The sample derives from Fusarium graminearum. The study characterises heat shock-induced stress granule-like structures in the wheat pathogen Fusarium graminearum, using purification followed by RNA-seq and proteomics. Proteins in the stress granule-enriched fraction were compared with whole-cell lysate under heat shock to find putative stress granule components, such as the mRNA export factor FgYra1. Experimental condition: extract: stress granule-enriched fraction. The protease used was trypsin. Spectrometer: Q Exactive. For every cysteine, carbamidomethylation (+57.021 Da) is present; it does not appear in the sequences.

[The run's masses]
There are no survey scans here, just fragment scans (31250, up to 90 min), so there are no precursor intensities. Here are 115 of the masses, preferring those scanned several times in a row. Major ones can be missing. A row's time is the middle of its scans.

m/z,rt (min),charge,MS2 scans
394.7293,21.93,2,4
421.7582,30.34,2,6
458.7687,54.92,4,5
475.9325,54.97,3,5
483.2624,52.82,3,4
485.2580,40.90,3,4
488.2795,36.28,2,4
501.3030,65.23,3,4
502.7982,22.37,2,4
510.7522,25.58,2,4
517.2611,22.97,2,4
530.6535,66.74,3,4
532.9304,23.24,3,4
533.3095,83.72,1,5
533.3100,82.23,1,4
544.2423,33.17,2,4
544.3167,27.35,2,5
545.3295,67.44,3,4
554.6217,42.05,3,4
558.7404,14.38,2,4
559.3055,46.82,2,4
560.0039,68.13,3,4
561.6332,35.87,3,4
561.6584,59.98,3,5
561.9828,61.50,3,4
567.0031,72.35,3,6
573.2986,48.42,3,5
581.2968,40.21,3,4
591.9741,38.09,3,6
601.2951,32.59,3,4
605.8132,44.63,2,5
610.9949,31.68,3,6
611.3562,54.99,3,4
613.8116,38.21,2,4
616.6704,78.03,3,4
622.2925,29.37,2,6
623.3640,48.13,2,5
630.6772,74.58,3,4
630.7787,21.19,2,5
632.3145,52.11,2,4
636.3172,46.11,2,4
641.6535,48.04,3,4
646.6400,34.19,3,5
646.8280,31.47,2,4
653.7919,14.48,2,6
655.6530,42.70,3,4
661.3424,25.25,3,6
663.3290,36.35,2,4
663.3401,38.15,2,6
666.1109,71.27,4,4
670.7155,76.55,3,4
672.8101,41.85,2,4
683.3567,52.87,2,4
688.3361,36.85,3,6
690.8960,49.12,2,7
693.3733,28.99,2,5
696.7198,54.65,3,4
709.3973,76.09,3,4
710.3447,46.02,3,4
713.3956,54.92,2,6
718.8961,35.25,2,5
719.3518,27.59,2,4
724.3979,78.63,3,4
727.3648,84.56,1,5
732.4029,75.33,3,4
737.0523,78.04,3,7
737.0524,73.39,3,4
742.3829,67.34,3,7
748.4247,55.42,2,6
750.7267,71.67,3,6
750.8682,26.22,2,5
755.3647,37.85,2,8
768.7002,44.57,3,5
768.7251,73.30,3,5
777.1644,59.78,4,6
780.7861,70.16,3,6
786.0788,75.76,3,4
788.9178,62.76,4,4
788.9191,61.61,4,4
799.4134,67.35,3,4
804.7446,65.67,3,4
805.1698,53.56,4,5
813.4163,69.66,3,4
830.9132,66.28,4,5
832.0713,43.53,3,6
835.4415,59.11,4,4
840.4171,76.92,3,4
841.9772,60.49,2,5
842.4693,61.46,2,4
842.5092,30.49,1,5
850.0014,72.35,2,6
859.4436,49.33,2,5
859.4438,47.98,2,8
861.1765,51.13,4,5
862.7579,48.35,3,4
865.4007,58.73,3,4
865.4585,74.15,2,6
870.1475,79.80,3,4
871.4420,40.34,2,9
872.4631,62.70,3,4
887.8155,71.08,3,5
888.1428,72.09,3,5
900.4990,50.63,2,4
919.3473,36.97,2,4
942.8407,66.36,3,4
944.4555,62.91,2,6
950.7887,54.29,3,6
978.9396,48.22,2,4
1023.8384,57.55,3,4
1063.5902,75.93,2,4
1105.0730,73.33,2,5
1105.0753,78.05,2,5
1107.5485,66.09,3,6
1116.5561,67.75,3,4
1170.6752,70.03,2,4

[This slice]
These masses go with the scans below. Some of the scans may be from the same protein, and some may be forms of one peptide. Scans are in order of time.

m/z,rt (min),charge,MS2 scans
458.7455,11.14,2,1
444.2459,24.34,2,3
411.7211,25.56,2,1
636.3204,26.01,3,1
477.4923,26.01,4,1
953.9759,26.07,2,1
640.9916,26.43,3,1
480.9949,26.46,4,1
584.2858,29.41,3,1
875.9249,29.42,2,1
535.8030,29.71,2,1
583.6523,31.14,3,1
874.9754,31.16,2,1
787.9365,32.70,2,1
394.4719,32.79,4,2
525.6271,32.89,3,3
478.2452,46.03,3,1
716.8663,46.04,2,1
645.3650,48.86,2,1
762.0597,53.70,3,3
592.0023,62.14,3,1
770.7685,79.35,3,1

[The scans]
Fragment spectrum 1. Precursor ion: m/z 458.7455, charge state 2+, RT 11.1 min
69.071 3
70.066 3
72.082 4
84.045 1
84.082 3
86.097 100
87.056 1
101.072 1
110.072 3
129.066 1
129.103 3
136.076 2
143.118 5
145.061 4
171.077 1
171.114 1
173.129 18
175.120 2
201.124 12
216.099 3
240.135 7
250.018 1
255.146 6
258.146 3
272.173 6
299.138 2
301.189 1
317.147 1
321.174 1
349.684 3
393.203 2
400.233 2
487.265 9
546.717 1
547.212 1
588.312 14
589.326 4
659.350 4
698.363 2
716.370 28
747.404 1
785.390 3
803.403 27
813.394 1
Peak annotations: 175.120: y1 +R, 272.173: y2 +P, 400.233: y3 +Q, 487.265: y4 +S, 588.312: y5 +T, 659.350: y6 +A, 716.370: y7 +G, 803.403: y8 +S, 201.124: b2 +IS, 258.146: b3 +G, 255.146: y2-NH3, 321.174: y6-H2O^2, 698.363: y7-H2O, 349.684: y7-H2O^2, 785.390: y8-H2O, 393.203: y8-H2O^2, 240.135: b3-H2O, 173.129: a2, 129.066: internal GA, 145.061: internal SG, 216.099: internal SQ, 299.138: internal TSQ-H2O, 317.147: internal TSQ, 70.066: imm P, 84.045: imm Q-NH3, 86.097: imm L/I, 101.072: imm Q
Suggested sequence: ISGATSQPR [90%]

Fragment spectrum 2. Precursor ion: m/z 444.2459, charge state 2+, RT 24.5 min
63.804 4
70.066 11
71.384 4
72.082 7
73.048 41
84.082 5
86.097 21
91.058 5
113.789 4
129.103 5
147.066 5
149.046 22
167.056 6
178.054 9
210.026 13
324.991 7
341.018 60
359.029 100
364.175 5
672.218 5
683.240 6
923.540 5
Peak annotations: -
Suggested sequence: no peptide assigned

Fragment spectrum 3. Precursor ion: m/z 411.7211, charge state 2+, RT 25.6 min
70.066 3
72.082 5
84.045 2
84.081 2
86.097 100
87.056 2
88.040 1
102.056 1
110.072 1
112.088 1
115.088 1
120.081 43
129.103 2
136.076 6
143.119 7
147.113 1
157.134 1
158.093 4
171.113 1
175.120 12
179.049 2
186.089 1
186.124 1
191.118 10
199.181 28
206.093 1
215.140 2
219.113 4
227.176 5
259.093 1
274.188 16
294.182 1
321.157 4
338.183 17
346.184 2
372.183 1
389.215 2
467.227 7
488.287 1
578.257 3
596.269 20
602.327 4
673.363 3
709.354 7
Peak annotations: -
Suggested sequence: no peptide assigned

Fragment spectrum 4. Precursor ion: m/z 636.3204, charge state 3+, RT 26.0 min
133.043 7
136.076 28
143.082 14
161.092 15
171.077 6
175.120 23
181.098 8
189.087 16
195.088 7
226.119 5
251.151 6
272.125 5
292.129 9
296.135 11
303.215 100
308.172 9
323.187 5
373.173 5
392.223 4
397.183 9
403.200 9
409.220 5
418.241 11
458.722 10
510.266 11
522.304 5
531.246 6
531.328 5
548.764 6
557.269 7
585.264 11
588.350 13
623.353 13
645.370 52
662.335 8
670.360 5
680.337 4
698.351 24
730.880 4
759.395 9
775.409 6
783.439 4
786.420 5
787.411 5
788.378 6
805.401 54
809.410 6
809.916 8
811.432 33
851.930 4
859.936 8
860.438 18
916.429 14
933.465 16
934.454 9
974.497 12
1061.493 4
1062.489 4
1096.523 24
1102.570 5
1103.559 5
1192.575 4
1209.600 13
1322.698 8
Peak annotations: 175.120: y1 +R, 303.215: y2 +K, 418.241: y3 +D, 531.328: y4 +I, 588.350: y5 +G, 645.370: y6 +G, 323.187: y6^2, 805.401: y7 +C, 403.200: y7^2, 933.465: y8 +Q, 1096.523: y9 +Y, 548.764: y9^2, 1209.600: y10 +I, 1322.698: y11 +L, 809.410: y14^2 +TGH, 859.936: y15^2 +T, 189.087: b2 +ST, 585.264: b6, 698.351: b7 +L, 811.432: b8 +I, 974.497: b9 +Y, 1102.570: b10 +Q, 788.378: y7-NH3, 916.429: y8-NH3, 458.722: y8-NH3^2, 1192.575: y10-NH3, 171.077: b2-H2O, 272.125: b3-H2O, 373.173: b4-H2O, 680.337: b7-H2O, 161.092: a2, 557.269: a6, 783.439: a8, 195.088: internal GH, 251.151: internal HL, 292.129: internal YQ, 296.135: internal TGH, 308.172: internal GHL, 397.183: internal TTGH, 409.220: internal TGHL, 133.043: imm C(cam), 136.076: imm Y, 809.916: y14^2 M+1
Suggested sequence: STTTGHLIYQCGGIDKR [99%]
From: Elongation factor 1-alpha (TEF1, A0A2H3GTB6, Gibberella zeae)

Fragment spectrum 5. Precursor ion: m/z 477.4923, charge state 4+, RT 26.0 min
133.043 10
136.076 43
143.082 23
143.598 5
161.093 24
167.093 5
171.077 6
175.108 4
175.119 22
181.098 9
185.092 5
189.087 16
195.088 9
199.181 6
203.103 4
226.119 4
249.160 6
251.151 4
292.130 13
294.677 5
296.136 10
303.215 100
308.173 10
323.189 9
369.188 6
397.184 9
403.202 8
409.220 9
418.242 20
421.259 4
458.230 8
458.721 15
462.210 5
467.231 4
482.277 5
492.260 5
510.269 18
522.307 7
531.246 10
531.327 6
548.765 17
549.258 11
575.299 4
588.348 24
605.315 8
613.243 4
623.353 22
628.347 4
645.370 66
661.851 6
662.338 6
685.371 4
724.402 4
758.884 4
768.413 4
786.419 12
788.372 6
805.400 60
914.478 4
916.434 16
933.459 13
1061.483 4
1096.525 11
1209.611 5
Same neutral mass as scan 4, in a different charge state and at about the same time. The peaks in common include scan 4's y6, y6^2, y7, y7^2, y8, y9, y9^2 and y10.
Peak annotations: 175.119: y1 +R, 303.215: y2 +K, 418.242: y3 +D, 531.327: y4 +I, 588.348: y5 +G, 294.677: y5^2, 645.370: y6 +G, 323.189: y6^2, 805.400: y7 +C, 403.202: y7^2, 933.459: y8 +Q, 467.231: y8^2, 1096.525: y9 +Y, 548.765: y9^2, 1209.611: y10 +I, 661.851: y11^2 +L, 758.884: y13^2 +GH, 189.087: b2 +ST, 143.598: y2-NH3^2, 628.347: y6-NH3, 788.372: y7-NH3, 916.434: y8-NH3, 458.230: y8-H2O^2, 458.721: y8-NH3^2, 171.077: b2-H2O, 161.093: a2, 167.093: internal GH-CO, 175.108: internal TT-CO, 185.092: internal TT-H2O, 195.088: internal GH, 203.103: internal TT, 251.151: internal HL, 292.130: internal YQ, 296.136: internal TGH, 308.173: internal GHL, 397.184: internal TTGH, 409.220: internal TGHL, 421.259: internal GHLI, 133.043: imm C(cam), 136.076: imm Y
Suggested sequence: STTTGHLIYQCGGIDKR [99%]
From: Elongation factor 1-alpha (TEF1, A0A2H3GTB6, Gibberella zeae)

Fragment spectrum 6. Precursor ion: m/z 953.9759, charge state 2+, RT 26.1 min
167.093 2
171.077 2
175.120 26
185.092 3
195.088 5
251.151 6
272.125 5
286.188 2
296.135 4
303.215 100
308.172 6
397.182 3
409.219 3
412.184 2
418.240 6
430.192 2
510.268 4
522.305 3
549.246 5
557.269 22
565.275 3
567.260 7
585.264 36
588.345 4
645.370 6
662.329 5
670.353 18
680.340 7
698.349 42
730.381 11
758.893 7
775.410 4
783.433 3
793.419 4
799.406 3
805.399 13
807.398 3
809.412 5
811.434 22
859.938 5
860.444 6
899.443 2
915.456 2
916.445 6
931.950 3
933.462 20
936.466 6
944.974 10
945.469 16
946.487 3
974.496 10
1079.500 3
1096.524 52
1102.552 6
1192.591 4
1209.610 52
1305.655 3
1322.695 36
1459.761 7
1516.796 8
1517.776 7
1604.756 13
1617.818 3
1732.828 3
Same neutral mass as scan 4, in a different charge state and at about the same time. Shared peaks include scan 4's y6, y7, y8, y9, y10, y11, y14^2 and y15^2.
Peak annotations: 175.120: y1 +R, 303.215: y2 +K, 418.240: y3 +D, 588.345: y5 +GI, 645.370: y6 +G, 805.399: y7 +C, 933.462: y8 +Q, 1096.524: y9 +Y, 1209.610: y10 +I, 1322.695: y11 +L, 1459.761: y12 +H, 730.381: y12^2, 758.893: y13^2 +G, 1617.818: y14 +T, 809.412: y14^2, 859.938: y15^2 +T, 585.264: b6, 698.349: b7 +L, 811.434: b8 +I, 974.496: b9 +Y, 1102.552: b10 +Q, 1604.756: b15, 1732.828: b16 +K, 286.188: y2-NH3, 915.456: y8-H2O, 916.445: y8-NH3, 1079.500: y9-NH3, 1192.591: y10-NH3, 1305.655: y11-NH3, 171.077: b2-H2O, 272.125: b3-H2O, 430.192: b5-H2O, 567.260: b6-H2O, 680.340: b7-H2O, 793.419: b8-H2O, 557.269: a6, 670.353: a7, 783.433: a8, 944.974: parent-H2O^2, 945.469: parent-NH3^2, 167.093: internal GH-CO, 195.088: internal GH, 251.151: internal HL, 296.135: internal TGH, 308.172: internal GHL, 397.182: internal TTGH, 409.219: internal TGHL, 860.444: y15^2 M+1
Suggested sequence: STTTGHLIYQCGGIDKR [99%]
From: Elongation factor 1-alpha (TEF1, A0A2H3GTB6, Gibberella zeae)

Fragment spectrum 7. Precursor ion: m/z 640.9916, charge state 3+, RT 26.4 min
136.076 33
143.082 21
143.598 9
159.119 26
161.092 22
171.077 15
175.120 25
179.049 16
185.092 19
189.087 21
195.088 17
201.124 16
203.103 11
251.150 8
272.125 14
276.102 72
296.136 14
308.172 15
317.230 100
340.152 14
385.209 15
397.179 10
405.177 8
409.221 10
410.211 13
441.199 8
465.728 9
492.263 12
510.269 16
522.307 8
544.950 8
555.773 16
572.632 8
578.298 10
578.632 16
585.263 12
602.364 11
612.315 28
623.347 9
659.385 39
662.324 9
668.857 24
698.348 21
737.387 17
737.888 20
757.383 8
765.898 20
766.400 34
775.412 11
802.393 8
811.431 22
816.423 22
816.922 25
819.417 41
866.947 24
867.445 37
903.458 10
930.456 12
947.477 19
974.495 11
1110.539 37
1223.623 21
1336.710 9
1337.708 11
Compared with scan 5, this peptide measures about 14.01 Da heavier. Shared peaks include scan 5's b2 and y1. Shifted by that mass, divided by the ion's charge: that scan's y2 to 317.230, y5 to 602.364, y6 to 659.385, y7 to 819.417, y7^2 to 410.211.
Peak annotations: 175.120: y1 +R, 317.230: y2 +K(me), 159.119: y2^2, 602.364: y5 +GID, 659.385: y6 +G, 819.417: y7 +C, 410.211: y7^2, 947.477: y8 +Q, 1110.539: y9 +Y, 555.773: y9^2, 1223.623: y10 +I, 612.315: y10^2, 1336.710: y11 +L, 668.857: y11^2, 737.387: y12^2 +H, 765.898: y13^2 +G, 816.423: y14^2 +T, 866.947: y15^2 +T, 578.298: y15^3, 189.087: b2 +ST, 585.263: b6, 698.348: b7 +L, 811.431: b8 +I, 974.495: b9 +Y, 802.393: y7-NH3, 930.456: y8-NH3, 465.728: y8-NH3^2, 757.383: y13-NH3^2, 171.077: b2-H2O, 272.125: b3-H2O, 161.092: a2, 185.092: internal TT-H2O, 195.088: internal GH, 203.103: internal TT, 251.150: internal HL, 296.136: internal TGH, 308.172: internal GHL, 409.221: internal TGHL, 136.076: imm Y, 578.632: y15^3 M+1, 737.888: y12^2 M+1, 766.400: y13^2 M+1, 816.922: y14^2 M+1, 867.445: y15^2 M+1, 1337.708: y11 M+1
Suggested sequence: STTTGHLIYQCGGIDK(me)R [90%]
From: Elongation factor 1-alpha (TEF1, A0A2H3GTB6, Gibberella zeae)

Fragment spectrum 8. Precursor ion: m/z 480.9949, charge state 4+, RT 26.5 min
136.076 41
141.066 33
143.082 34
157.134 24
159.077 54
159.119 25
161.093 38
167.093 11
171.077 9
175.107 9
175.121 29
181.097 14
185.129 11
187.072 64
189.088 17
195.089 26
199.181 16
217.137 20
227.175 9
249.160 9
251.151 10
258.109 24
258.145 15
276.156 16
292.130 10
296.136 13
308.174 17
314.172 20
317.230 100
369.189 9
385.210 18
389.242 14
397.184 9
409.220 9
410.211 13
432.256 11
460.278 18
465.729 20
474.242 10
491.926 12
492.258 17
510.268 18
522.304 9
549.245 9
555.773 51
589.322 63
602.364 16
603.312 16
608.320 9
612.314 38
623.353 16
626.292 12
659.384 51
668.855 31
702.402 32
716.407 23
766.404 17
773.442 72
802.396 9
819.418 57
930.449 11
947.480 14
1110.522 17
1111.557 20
The same neutral mass as scan 7, at another charge and at about the same time. The peaks in common include scan 7's y5, y6, y7, y7^2, y8, y9^2, y10^2 and y11^2.
Peak annotations: 175.121: y1 +R, 317.230: y2 +K(me), 159.119: y2^2, 432.256: y3 +D, 602.364: y5 +GI, 659.384: y6 +G, 819.418: y7 +C, 410.211: y7^2, 947.480: y8 +Q, 474.242: y8^2, 555.773: y9^2 +Y, 612.314: y10^2 +I, 668.855: y11^2 +L, 491.926: y12^3 +H, 189.088: b2 +ST, 802.396: y7-NH3, 930.449: y8-NH3, 465.729: y8-NH3^2, 603.312: y10-H2O^2, 171.077: b2-H2O, 161.093: a2, 141.066: internal TG-H2O, 159.077: internal TG, 167.093: internal GH-CO, 195.089: internal GH, 199.181: internal LI-CO, 227.175: internal LI, 251.151: internal HL, 258.145: internal DK(me), 292.130: internal YQ, 296.136: internal TGH, 308.174: internal GHL, 397.184: internal TTGH, 409.220: internal TGHL, 136.076: imm Y, 492.258: y12^3 M+1
Suggested sequence: STTTGHLIYQCGGIDK(me)R [90%]
From: Elongation factor 1-alpha (TEF1, A0A2H3GTB6, Gibberella zeae)

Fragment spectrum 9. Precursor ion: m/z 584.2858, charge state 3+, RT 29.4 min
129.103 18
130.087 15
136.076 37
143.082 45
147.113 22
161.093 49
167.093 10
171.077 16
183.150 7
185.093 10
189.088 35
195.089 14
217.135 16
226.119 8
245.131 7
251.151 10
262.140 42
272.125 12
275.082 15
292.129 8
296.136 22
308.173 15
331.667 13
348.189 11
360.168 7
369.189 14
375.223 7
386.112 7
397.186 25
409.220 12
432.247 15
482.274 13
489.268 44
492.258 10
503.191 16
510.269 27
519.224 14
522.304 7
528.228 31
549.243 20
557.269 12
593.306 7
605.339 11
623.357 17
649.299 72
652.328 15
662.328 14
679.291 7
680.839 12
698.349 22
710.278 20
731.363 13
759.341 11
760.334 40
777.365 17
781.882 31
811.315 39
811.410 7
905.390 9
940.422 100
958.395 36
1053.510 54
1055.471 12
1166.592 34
Against scan 6, this peptide measures about 156.10 Da lighter. Shared peaks include scan 6's b7. Moved by the same mass: scan 6's y2 to 147.113 (y1 here), y3 to 262.140 (y2 here), y5 to 432.247 (y4 here), y6 to 489.268 (y5 here), y7 to 649.299 (y6 here).
Peak annotations: 147.113: y1 +K, 262.140: y2 +D, 375.223: y3 +I, 432.247: y4 +G, 489.268: y5 +G, 649.299: y6 +C, 777.365: y7 +Q, 940.422: y8 +Y, 1053.510: y9 +I, 1166.592: y10 +L, 652.328: y11^2 +H, 680.839: y12^2 +G, 731.363: y13^2 +T, 781.882: y14^2 +T, 189.088: b2 +ST, 698.349: b7, 129.103: y1-H2O, 130.087: y1-NH3, 759.341: y7-H2O, 760.334: y7-NH3, 171.077: b2-H2O, 272.125: b3-H2O, 161.093: a2, 167.093: internal GH-CO, 195.089: internal GH, 251.151: internal HL, 275.082: internal CGG, 292.129: internal YQ, 296.136: internal TGH, 308.173: internal GHL, 397.186: internal TTGH, 409.220: internal TGHL, 136.076: imm Y
Suggested sequence: STTTGHLIYQCGGIDK [99%]
From: Elongation factor 1-alpha (TEF1, A0A2H3GTB6, Gibberella zeae)

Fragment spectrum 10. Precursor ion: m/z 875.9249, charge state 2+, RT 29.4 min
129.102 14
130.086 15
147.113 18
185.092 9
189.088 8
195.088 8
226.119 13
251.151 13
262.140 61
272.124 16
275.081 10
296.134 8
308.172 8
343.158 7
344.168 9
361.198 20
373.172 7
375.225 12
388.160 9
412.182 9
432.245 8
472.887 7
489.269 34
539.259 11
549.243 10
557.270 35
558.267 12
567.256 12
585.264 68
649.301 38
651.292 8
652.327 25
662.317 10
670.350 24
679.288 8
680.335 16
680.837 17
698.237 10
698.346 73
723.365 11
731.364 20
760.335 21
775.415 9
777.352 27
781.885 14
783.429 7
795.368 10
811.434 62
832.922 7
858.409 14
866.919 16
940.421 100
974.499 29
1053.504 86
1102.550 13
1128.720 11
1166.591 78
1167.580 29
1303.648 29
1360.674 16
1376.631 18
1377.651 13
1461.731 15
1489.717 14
The same neutral mass as scan 9, in a different charge state and at about the same time. The peaks in common include scan 9's y7, y8, y9, y10, y11^2, y12^2, y13^2 and y14^2.
Peak annotations: 147.113: y1 +K, 262.140: y2 +D, 375.225: y3 +I, 432.245: y4 +G, 489.269: y5 +G, 649.301: y6 +C, 777.352: y7 +Q, 940.421: y8 +Y, 1053.504: y9 +I, 1166.591: y10 +L, 1303.648: y11 +H, 652.327: y11^2, 1360.674: y12 +G, 680.837: y12^2, 1461.731: y13 +T, 731.364: y13^2, 781.885: y14^2 +T, 189.088: b2 +ST, 585.264: b6, 698.346: b7 +L, 811.434: b8 +I, 974.499: b9 +Y, 1102.550: b10 +Q, 1376.631: b13 +CGG, 1489.717: b14 +I, 129.102: y1-H2O, 130.086: y1-NH3, 760.335: y7-NH3, 272.124: b3-H2O, 373.172: b4-H2O, 567.256: b6-H2O, 680.335: b7-H2O, 557.270: a6, 670.350: a7, 866.919: parent-H2O^2, 195.088: internal GH, 251.151: internal HL, 275.081: internal CGG, 296.134: internal TGH, 308.172: internal GHL
Suggested sequence: STTTGHLIYQCGGIDK [99%]
From: Elongation factor 1-alpha (TEF1, A0A2H3GTB6, Gibberella zeae)

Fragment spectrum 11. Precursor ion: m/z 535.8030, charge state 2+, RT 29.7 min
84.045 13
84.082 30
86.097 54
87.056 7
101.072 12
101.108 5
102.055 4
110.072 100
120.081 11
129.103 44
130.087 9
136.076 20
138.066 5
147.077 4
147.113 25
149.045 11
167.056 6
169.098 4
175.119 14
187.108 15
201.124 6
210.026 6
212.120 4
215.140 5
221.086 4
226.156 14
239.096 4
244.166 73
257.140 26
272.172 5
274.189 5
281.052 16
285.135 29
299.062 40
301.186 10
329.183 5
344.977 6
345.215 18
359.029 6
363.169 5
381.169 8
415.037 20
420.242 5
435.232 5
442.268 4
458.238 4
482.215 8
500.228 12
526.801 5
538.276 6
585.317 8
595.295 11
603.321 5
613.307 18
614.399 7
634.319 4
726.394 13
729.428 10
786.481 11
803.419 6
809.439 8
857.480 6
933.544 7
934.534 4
Peak annotations: 147.113: y1 +K, 244.166: y2 +P, 345.215: y3 +T, 786.481: y7, 933.544: y8 +F, 285.135: b2 +HF, 500.228: b4 +NT, 613.307: b5 +I, 726.394: b6 +I, 129.103: y1-H2O, 130.087: y1-NH3, 226.156: y2-H2O, 381.169: b3-H2O, 482.215: b4-H2O, 595.295: b5-H2O, 809.439: b7-H2O, 257.140: a2, 585.317: a5, 526.801: parent-H2O^2, 215.140: internal TI, 329.183: internal NTI, 363.169: internal FNT, 442.268: internal NTII, 84.082: imm K-NH3, 86.097: imm L/I, 87.056: imm N, 101.108: imm K, 110.072: imm H, 120.081: imm F
Suggested sequence: HFNTIITPK [99%]
From: MGS-like domain-containing protein (FUG_LOCUS257926, A0A2H3FVN4, Gibberella zeae)

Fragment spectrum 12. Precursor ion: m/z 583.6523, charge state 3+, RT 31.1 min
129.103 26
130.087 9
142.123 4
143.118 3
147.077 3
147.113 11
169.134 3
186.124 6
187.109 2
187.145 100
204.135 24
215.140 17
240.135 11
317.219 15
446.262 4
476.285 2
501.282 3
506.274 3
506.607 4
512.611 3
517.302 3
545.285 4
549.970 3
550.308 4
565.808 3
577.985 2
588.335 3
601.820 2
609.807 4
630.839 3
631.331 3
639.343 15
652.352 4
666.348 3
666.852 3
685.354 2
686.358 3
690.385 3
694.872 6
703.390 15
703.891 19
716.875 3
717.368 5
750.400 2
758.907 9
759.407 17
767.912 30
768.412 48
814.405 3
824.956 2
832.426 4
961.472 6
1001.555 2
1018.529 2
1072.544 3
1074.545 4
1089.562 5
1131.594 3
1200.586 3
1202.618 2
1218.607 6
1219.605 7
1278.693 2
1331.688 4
Peak annotations: 147.113: y1 +K, 204.135: y2 +G, 317.219: y3 +L, 446.262: y4 +E, 517.302: y5 +A, 588.335: y6 +A, 186.124: b3^2 +RTI, 652.352: b11^2, 716.875: b12^2 +E, 129.103: y1-H2O, 130.087: y1-NH3, 187.109: y2-NH3, 577.985: parent-NH3^3
Suggested sequence: RTIEKFEKEAAELGK [90%]
From: Elongation factor 1-alpha (TEF1, A0A2H3GTB6, Gibberella zeae)

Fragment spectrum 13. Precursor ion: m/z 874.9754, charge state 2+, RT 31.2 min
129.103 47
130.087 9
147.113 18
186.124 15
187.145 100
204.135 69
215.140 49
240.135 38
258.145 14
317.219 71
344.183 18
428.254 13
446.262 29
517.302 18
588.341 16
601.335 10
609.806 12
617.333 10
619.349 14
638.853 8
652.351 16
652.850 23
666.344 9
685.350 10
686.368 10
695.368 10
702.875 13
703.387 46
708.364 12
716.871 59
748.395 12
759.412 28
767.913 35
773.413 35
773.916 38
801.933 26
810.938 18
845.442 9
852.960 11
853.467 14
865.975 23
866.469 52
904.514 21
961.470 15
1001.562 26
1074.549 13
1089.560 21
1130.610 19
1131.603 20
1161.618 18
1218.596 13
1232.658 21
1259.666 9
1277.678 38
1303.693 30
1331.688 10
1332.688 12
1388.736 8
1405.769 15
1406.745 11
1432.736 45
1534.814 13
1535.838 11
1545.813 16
Same neutral mass as scan 12, in a different charge state and at about the same time. The peaks in common include that scan's b11^2, b12^2, y1, y2, y3, y4, y5 and y6.
Peak annotations: 147.113: y1 +K, 204.135: y2 +G, 317.219: y3 +L, 446.262: y4 +E, 517.302: y5 +A, 588.341: y6 +A, 1161.618: b9, 1232.658: b10 +A, 1303.693: b11 +A, 652.351: b11^2, 1432.736: b12 +E, 716.871: b12^2, 1545.813: b13 +L, 773.413: b13^2, 801.933: b14^2 +G, 129.103: y1-H2O, 130.087: y1-NH3, 186.124: y2-H2O, 428.254: y4-H2O, 708.364: b12-NH3^2, 865.975: parent-H2O^2, 866.469: parent-NH3^2, 344.183: internal TIE, 652.850: b11^2 M+1, 773.916: b13^2 M+1
Suggested sequence: RTIEKFEKEAAELGK [55%]
From: Elongation factor 1-alpha (TEF1, A0A2H3GTB6, Gibberella zeae), if the peptide is right

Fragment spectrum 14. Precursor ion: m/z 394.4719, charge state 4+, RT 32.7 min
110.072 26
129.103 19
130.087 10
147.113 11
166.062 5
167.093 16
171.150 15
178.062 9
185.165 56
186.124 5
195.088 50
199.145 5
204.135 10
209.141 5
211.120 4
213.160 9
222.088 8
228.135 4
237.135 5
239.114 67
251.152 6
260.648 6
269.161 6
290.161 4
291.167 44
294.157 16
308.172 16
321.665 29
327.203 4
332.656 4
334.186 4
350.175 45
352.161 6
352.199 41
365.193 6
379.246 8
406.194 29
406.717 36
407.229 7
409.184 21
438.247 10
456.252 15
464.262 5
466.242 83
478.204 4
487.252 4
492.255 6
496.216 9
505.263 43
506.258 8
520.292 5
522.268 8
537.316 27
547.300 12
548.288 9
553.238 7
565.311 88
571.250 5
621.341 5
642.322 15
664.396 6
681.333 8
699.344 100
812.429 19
Peak annotations: 147.113: y1 +K, 204.135: y2 +G, 291.167: y3 +S, 406.194: y4 +D, 505.263: y5 +V, 642.322: y6 +H, 321.665: y6^2, 699.344: y7 +G, 350.175: y7^2, 812.429: y8 +I, 406.717: y8^2, 456.252: y9^2 +V, 239.114: b2 +TH, 352.199: b3 +L, 466.242: b4 +N, 565.311: b5 +V, 129.103: y1-H2O, 130.087: y1-NH3, 186.124: y2-H2O, 195.088: y4-NH3^2, 487.252: y5-H2O, 681.333: y7-H2O, 334.186: b3-H2O, 547.300: b5-H2O, 548.288: b5-NH3, 211.120: a2, 438.247: a4, 537.316: a5, 171.150: internal VV-CO, 185.165: internal VI-CO, 199.145: internal VV, 209.141: internal HV-CO, 213.160: internal VI, 228.135: internal LN, 237.135: internal HV, 251.152: internal HL, 294.157: internal GHV, 308.172: internal IGH, 327.203: internal LNV, 352.161: internal HVD, 365.193: internal HLN, 409.184: internal GHVD, 464.262: internal HLNV, 110.072: imm H
Suggested sequence: THLNVVVIGHVDSGK [99%]
From: Elongation factor 1-alpha (TEF1, A0A2H3GTB6, Gibberella zeae)

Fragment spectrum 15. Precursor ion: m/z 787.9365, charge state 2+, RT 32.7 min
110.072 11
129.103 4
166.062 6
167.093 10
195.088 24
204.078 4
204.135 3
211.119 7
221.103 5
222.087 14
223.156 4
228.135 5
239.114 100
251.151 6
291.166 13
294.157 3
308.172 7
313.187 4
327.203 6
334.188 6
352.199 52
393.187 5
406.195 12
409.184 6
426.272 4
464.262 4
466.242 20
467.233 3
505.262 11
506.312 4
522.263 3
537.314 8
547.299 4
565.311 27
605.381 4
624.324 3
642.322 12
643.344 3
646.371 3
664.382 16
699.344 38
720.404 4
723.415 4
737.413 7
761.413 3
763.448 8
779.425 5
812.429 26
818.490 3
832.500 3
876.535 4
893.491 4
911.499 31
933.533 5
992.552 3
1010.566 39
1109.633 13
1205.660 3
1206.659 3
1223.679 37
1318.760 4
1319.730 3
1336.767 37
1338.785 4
The same neutral mass as scan 14, at another charge and at about the same time. Shared peaks include scan 14's b5, y2, y3, y4, y5, y6, y7 and y8.
Peak annotations: 204.135: y2 +GK, 291.166: y3 +S, 406.195: y4 +D, 505.262: y5 +V, 642.322: y6 +H, 699.344: y7 +G, 812.429: y8 +I, 911.499: y9 +V, 1010.566: y10 +V, 1109.633: y11 +V, 1223.679: y12 +N, 1336.767: y13 +L, 737.413: y14^2 +H, 239.114: b2 +TH, 352.199: b3 +L, 466.242: b4 +N, 565.311: b5 +V, 664.382: b6 +V, 763.448: b7 +V, 876.535: b8 +I, 129.103: y1-H2O, 893.491: y9-H2O, 992.552: y10-H2O, 1205.660: y12-H2O, 1206.659: y12-NH3, 1318.760: y13-H2O, 1319.730: y13-NH3, 221.103: b2-H2O, 334.188: b3-H2O, 547.299: b5-H2O, 646.371: b6-H2O, 211.119: a2, 537.314: a5, 779.425: parent-NH3^2, 167.093: internal GH-CO, 195.088: internal GH, 223.156: internal HL-CO, 228.135: internal LN, 251.151: internal HL, 294.157: internal GHV, 308.172: internal IGH, 313.187: internal NVV, 327.203: internal LNV, 409.184: internal GHVD, 426.272: internal LNVV, 464.262: internal HLNV, 110.072: imm H
Suggested sequence: THLNVVVIGHVDSGK [99%]
From: Elongation factor 1-alpha (TEF1, A0A2H3GTB6, Gibberella zeae)

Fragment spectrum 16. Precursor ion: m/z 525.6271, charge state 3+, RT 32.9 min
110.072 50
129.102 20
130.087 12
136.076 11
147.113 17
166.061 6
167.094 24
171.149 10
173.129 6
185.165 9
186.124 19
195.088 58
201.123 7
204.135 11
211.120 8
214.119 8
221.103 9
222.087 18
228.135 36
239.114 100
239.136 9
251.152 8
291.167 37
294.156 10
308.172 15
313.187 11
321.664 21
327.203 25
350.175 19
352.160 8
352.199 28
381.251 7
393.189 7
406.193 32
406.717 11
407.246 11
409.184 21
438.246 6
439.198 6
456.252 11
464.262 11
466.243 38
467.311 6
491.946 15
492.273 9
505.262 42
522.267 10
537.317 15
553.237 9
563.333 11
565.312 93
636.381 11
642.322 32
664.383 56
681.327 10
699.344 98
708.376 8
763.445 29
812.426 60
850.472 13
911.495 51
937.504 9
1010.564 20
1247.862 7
Same neutral mass as scan 14, in a different charge state and at about the same time. Recurring here: scan 14's y5, y6, y6^2, y7, y7^2, y8, y8^2 and y9^2.
Peak annotations: 147.113: y1 +K, 204.135: y2 +G, 291.167: y3 +S, 406.193: y4 +D, 505.262: y5 +V, 642.322: y6 +H, 321.664: y6^2, 699.344: y7 +G, 350.175: y7^2, 812.426: y8 +I, 406.717: y8^2, 911.495: y9 +V, 456.252: y9^2, 1010.564: y10 +V, 491.946: y14^3, 239.114: b2 +TH, 352.199: b3 +L, 466.243: b4 +N, 565.312: b5 +V, 664.383: b6 +V, 763.445: b7 +V, 129.102: y1-H2O, 130.087: y1-NH3, 186.124: y2-H2O, 195.088: y4-NH3^2, 681.327: y7-H2O, 221.103: b2-H2O, 211.120: a2, 438.246: a4, 537.317: a5, 636.381: a6, 214.119: internal NV, 228.135: internal LN, 251.152: internal HL, 294.156: internal GHV, 308.172: internal IGH, 313.187: internal NVV, 327.203: internal LNV, 352.160: internal HVD, 409.184: internal GHVD, 439.198: internal HVDS, 464.262: internal HLNV, 110.072: imm H
Suggested sequence: THLNVVVIGHVDSGK [99%]
From: Elongation factor 1-alpha (TEF1, A0A2H3GTB6, Gibberella zeae)

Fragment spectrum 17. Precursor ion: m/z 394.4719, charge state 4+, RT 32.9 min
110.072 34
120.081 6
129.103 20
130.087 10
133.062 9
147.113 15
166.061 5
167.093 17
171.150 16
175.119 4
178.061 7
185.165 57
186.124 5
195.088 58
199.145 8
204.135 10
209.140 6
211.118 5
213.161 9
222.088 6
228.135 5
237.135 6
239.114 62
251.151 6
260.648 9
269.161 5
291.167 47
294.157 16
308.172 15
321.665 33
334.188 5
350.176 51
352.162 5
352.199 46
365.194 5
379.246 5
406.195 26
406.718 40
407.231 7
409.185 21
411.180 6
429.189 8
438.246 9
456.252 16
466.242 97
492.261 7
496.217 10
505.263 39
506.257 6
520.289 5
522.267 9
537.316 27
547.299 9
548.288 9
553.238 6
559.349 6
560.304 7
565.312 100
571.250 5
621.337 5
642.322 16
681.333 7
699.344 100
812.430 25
The same precursor as scan 14 and at about the same time. Recurring here: scan 14's y5, y6, y6^2, y7, y7^2, y8, y8^2 and y9^2.
Peak annotations: 147.113: y1 +K, 204.135: y2 +G, 291.167: y3 +S, 406.195: y4 +D, 505.263: y5 +V, 642.322: y6 +H, 321.665: y6^2, 699.344: y7 +G, 350.176: y7^2, 812.430: y8 +I, 406.718: y8^2, 456.252: y9^2 +V, 239.114: b2 +TH, 352.199: b3 +L, 466.242: b4 +N, 565.312: b5 +V, 129.103: y1-H2O, 130.087: y1-NH3, 186.124: y2-H2O, 195.088: y4-NH3^2, 681.333: y7-H2O, 334.188: b3-H2O, 547.299: b5-H2O, 548.288: b5-NH3, 211.118: a2, 438.246: a4, 537.316: a5, 171.150: internal VV-CO, 185.165: internal VI-CO, 199.145: internal VV, 209.140: internal HV-CO, 213.161: internal VI, 228.135: internal LN, 237.135: internal HV, 251.151: internal HL, 294.157: internal GHV, 308.172: internal IGH, 352.162: internal HVD, 365.194: internal HLN, 409.185: internal GHVD, 110.072: imm H
Suggested sequence: THLNVVVIGHVDSGK [99%]
From: Elongation factor 1-alpha (TEF1, A0A2H3GTB6, Gibberella zeae)

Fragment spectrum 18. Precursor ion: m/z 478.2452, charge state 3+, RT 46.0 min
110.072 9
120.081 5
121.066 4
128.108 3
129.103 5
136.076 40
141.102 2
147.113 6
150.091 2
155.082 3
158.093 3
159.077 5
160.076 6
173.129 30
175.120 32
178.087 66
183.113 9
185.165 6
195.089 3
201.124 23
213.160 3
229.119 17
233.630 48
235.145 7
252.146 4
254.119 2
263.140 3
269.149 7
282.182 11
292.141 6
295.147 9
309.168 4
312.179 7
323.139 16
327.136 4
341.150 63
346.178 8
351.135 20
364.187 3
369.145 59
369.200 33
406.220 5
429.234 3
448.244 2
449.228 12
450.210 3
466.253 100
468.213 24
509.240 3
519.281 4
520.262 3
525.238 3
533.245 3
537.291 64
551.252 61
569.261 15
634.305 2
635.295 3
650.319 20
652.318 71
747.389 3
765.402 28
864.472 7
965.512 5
Peak annotations: 175.120: y1 +R, 312.179: y2 +H, 369.200: y3 +G, 466.253: y4 +P, 233.630: y4^2, 537.291: y5 +A, 269.149: y5^2, 652.318: y6 +D, 765.402: y7 +I, 864.472: y8 +V, 965.512: y9 +T, 369.145: b2 +(ac)-YY, 468.213: b3 +V, 569.261: b4 +T, 158.093: y1-NH3, 448.244: y4-H2O, 449.228: y4-NH3, 520.262: y5-NH3, 634.305: y6-H2O, 635.295: y6-NH3, 747.389: y7-H2O, 351.135: b2-H2O, 551.252: b4-H2O, 650.319: b5-H2O, 178.087: a1, 341.150: a2, 155.082: internal PG, 173.129: internal VT-CO, 183.113: internal VT-H2O, 185.165: internal VI-CO, 195.089: internal GH, 201.124: internal VT, 213.160: internal VI, 229.119: internal ID, 235.145: internal YV-CO, 263.140: internal YV, 292.141: internal PGH, 346.178: internal YVT-H2O, 364.187: internal YVT, 429.234: internal TVID, 110.072: imm H, 136.076: imm Y
Suggested sequence: (ac)-YYVTVIDAPGHR [90%]
From: Elongation factor 1-alpha (TEF1, A0A2H3GTB6, Gibberella zeae)

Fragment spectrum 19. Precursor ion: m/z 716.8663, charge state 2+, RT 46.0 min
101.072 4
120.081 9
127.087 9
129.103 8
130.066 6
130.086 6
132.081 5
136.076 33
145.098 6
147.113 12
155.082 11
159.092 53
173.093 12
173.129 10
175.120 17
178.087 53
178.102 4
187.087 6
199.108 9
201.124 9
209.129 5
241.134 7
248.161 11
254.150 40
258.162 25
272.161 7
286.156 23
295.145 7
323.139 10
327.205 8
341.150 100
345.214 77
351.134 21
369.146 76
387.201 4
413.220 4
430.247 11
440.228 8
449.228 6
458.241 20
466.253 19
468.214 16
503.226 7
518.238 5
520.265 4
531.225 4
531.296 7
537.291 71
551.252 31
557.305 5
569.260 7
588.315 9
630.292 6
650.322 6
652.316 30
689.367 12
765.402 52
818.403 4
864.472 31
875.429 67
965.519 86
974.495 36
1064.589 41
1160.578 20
The same neutral mass as scan 18, in a different charge state and at about the same time. Recurring here: scan 18's b4, y1, y4, y5, y6, y7, y8 and y9.
Peak annotations: 175.120: y1 +R, 466.253: y4 +PGH, 537.291: y5 +A, 652.316: y6 +D, 765.402: y7 +I, 864.472: y8 +V, 965.519: y9 +T, 1064.589: y10 +V, 369.146: b2 +(ac)-YY, 468.214: b3 +V, 569.260: b4 +T, 449.228: y4-NH3, 520.265: y5-NH3, 351.134: b2-H2O, 551.252: b4-H2O, 650.322: b5-H2O, 178.087: a1, 341.150: a2, 127.087: internal PG-CO, 155.082: internal PG, 173.129: internal VT-CO, 201.124: internal VT, 136.076: imm Y
Suggested sequence: (ac)-YYVTVIDAPGHR [80%]
From: Elongation factor 1-alpha (TEF1, A0A2H3GTB6, Gibberella zeae), if the peptide is right

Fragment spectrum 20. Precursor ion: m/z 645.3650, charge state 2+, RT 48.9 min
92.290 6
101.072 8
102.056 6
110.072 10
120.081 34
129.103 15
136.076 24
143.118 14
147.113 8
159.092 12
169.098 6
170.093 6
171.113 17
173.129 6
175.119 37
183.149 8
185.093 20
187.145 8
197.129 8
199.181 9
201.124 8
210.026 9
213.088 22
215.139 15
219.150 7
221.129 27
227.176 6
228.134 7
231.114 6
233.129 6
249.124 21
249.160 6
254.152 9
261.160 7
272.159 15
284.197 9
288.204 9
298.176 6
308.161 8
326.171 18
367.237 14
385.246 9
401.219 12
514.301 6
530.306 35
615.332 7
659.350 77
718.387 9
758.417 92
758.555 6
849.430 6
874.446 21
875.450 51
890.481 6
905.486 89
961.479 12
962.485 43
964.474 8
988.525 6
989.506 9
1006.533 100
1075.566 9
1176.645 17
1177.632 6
Peak annotations: 175.119: y1 +R, 288.204: y2 +I, 530.306: y4 +QN, 659.350: y5 +E, 758.417: y6 +V, 905.486: y7 +F, 1006.533: y8 +T, 1176.645: y10 +GI, 171.113: b2 +LG, 284.197: b3 +I, 385.246: b4 +T, 988.525: y8-H2O, 989.506: y8-NH3, 367.237: b4-H2O, 514.301: b5-H2O, 143.118: a2, 187.145: internal IT-CO, 197.129: internal IT-H2O, 215.139: internal IT, 221.129: internal TF-CO, 228.134: internal NI, 231.114: internal TF-H2O, 249.124: internal TF, 254.152: internal GIT-H2O, 272.159: internal GIT, 101.072: imm Q, 102.056: imm E, 120.081: imm F
Suggested sequence: LGITFVEQNIR [99%]
From: MGS-like domain-containing protein (FUG_LOCUS257926, A0A2H3FVN4, Gibberella zeae)

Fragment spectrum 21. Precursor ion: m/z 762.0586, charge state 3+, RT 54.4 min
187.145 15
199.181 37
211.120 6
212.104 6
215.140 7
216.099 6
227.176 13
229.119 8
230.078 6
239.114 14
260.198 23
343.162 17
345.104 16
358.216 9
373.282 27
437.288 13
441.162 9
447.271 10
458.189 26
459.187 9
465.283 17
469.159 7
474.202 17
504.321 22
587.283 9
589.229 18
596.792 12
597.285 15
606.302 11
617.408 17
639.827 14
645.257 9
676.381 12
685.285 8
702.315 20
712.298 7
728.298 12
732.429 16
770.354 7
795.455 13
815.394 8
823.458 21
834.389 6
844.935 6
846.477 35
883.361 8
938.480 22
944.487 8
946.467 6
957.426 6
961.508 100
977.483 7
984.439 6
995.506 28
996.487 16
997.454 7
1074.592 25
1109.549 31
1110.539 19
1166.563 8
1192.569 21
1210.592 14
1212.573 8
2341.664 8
Peak annotations: -
Suggested sequence: unidentified

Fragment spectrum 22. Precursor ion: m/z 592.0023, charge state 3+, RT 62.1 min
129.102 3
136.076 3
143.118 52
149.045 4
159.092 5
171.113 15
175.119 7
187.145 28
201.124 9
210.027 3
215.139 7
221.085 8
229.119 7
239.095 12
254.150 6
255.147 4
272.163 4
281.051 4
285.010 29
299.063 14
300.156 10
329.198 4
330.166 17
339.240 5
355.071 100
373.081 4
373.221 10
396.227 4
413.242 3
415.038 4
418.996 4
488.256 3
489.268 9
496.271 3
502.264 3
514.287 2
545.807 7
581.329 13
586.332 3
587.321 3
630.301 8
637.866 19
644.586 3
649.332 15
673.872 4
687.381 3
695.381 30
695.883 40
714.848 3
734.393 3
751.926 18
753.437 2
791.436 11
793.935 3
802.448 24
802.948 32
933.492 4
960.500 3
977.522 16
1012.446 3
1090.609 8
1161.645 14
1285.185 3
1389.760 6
Peak annotations: 175.119: y1 +R, 373.221: y3 +TP, 502.264: y4 +E, 649.332: y5 +F, 791.436: y6 +K(me), 396.227: y6^2, 977.522: y7 +W, 489.268: y7^2, 1090.609: y8 +L, 545.807: y8^2, 1161.645: y9 +A, 581.329: y9^2, 637.866: y10^2 +I, 1389.760: y11 +D, 695.381: y11^2, 802.448: y13^2 +TI, 171.113: b2 +GI, 272.163: b3 +T, 751.926: b13^2, 255.147: y2-NH3, 960.500: y7-NH3, 793.935: y13-NH3^2, 254.150: b3-H2O, 143.118: a2, 586.332: parent-NH3^3, 187.145: internal IT-CO, 201.124: internal ID-CO, 215.139: internal IT, 229.119: internal ID, 300.156: internal DIA, 329.198: internal WK(me), 330.166: internal TID, 413.242: internal IDIA, 159.092: imm W, 695.883: y11^2 M+1, 802.948: y13^2 M+1
Suggested sequence: GITIDIALWK(me)FETPR [90%]
From: Elongation factor 1-alpha (TEF1, A0A2H3GTB6, Gibberella zeae)

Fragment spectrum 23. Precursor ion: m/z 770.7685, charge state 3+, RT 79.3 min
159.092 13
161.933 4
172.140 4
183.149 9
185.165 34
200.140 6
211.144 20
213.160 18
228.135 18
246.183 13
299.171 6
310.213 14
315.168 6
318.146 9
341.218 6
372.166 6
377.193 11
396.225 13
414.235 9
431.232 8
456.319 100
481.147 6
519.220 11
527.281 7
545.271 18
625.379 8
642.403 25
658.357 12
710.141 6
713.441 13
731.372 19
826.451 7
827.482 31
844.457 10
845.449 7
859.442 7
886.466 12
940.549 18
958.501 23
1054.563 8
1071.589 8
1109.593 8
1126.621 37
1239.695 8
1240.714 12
Peak annotations: 246.183: y2 +VK, 456.319: y4 +PL, 642.403: y5 +W, 713.441: y6 +A, 827.482: y7 +N, 940.549: y8 +L, 1126.621: y10 +DA, 1239.695: y11 +L, 213.160: b2 +VL, 414.235: b5 +GGS, 731.372: b8 +PGY, 844.457: b9 +I, 958.501: b10 +N, 1071.589: b11 +L, 625.379: y5-NH3, 1109.593: y10-NH3, 396.225: b5-H2O, 826.451: b9-H2O, 1054.563: b11-NH3, 185.165: a2, 183.149: internal PL-CO, 200.140: internal IN-CO, 211.144: internal PL, 228.135: internal IN, 299.171: internal ALN, 310.213: internal PLV, 315.168: internal LGGS, 318.146: internal PGY, 341.218: internal INL, 372.166: internal NAW, 431.232: internal PGYI, 545.271: internal PGYIN, 658.357: internal PGYINL, 159.092: imm W
Suggested sequence: VLGGSPGYINLLDALNAWPLVK [99%]
From: MGS-like domain-containing protein (FUG_LOCUS257926, A0A2H3FVN4, Gibberella zeae)

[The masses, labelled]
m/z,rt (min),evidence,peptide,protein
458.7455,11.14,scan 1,ISGATSQPR,-
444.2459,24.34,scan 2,no label,-
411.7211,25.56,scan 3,no label,-
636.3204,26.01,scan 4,STTTGHLIYQCGGIDKR,TEF1
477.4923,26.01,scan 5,STTTGHLIYQCGGIDKR,TEF1
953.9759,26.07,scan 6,STTTGHLIYQCGGIDKR,TEF1
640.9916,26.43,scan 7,STTTGHLIYQCGGIDK(me)R,TEF1
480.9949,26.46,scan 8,STTTGHLIYQCGGIDK(me)R,TEF1
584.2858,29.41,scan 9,STTTGHLIYQCGGIDK,TEF1
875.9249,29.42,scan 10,STTTGHLIYQCGGIDK,TEF1
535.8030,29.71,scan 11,HFNTIITPK,MGS-like domain-containing protein (A0A2H3FVN4)
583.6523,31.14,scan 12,RTIEKFEKEAAELGK,TEF1
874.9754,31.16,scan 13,RTIEKFEKEAAELGK (uncertain),"TEF1, if the peptide is right"
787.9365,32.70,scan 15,THLNVVVIGHVDSGK,TEF1
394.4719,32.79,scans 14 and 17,THLNVVVIGHVDSGK,TEF1
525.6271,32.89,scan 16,THLNVVVIGHVDSGK,TEF1
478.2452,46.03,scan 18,(ac)-YYVTVIDAPGHR,TEF1
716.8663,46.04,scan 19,(ac)-YYVTVIDAPGHR (uncertain),"TEF1, if the peptide is right"
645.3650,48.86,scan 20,LGITFVEQNIR,MGS-like domain-containing protein (A0A2H3FVN4)
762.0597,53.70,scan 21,no label,-
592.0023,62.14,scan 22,GITIDIALWK(me)FETPR,TEF1
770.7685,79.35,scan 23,VLGGSPGYINLLDALNAWPLVK,MGS-like domain-containing protein (A0A2H3FVN4)

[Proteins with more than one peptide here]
- Scans 4, 5, 6, 7, 8, 9, 10, 12, 14, 15, 16, 17, 18 and 22: 6 peptides of Elongation factor 1-alpha (TEF1, A0A2H3GTB6, Gibberella zeae). These scans cover residues 7-52 and 71-97 of its 460 residues. Scans 13 and 19 may belong here too.
- Scans 11, 20 and 23: 3 peptides of MGS-like domain-containing protein (FUG_LOCUS257926, A0A2H3FVN4, Gibberella zeae). These scans cover residues 229-250, 399-407 and 581-591 of its 595 residues.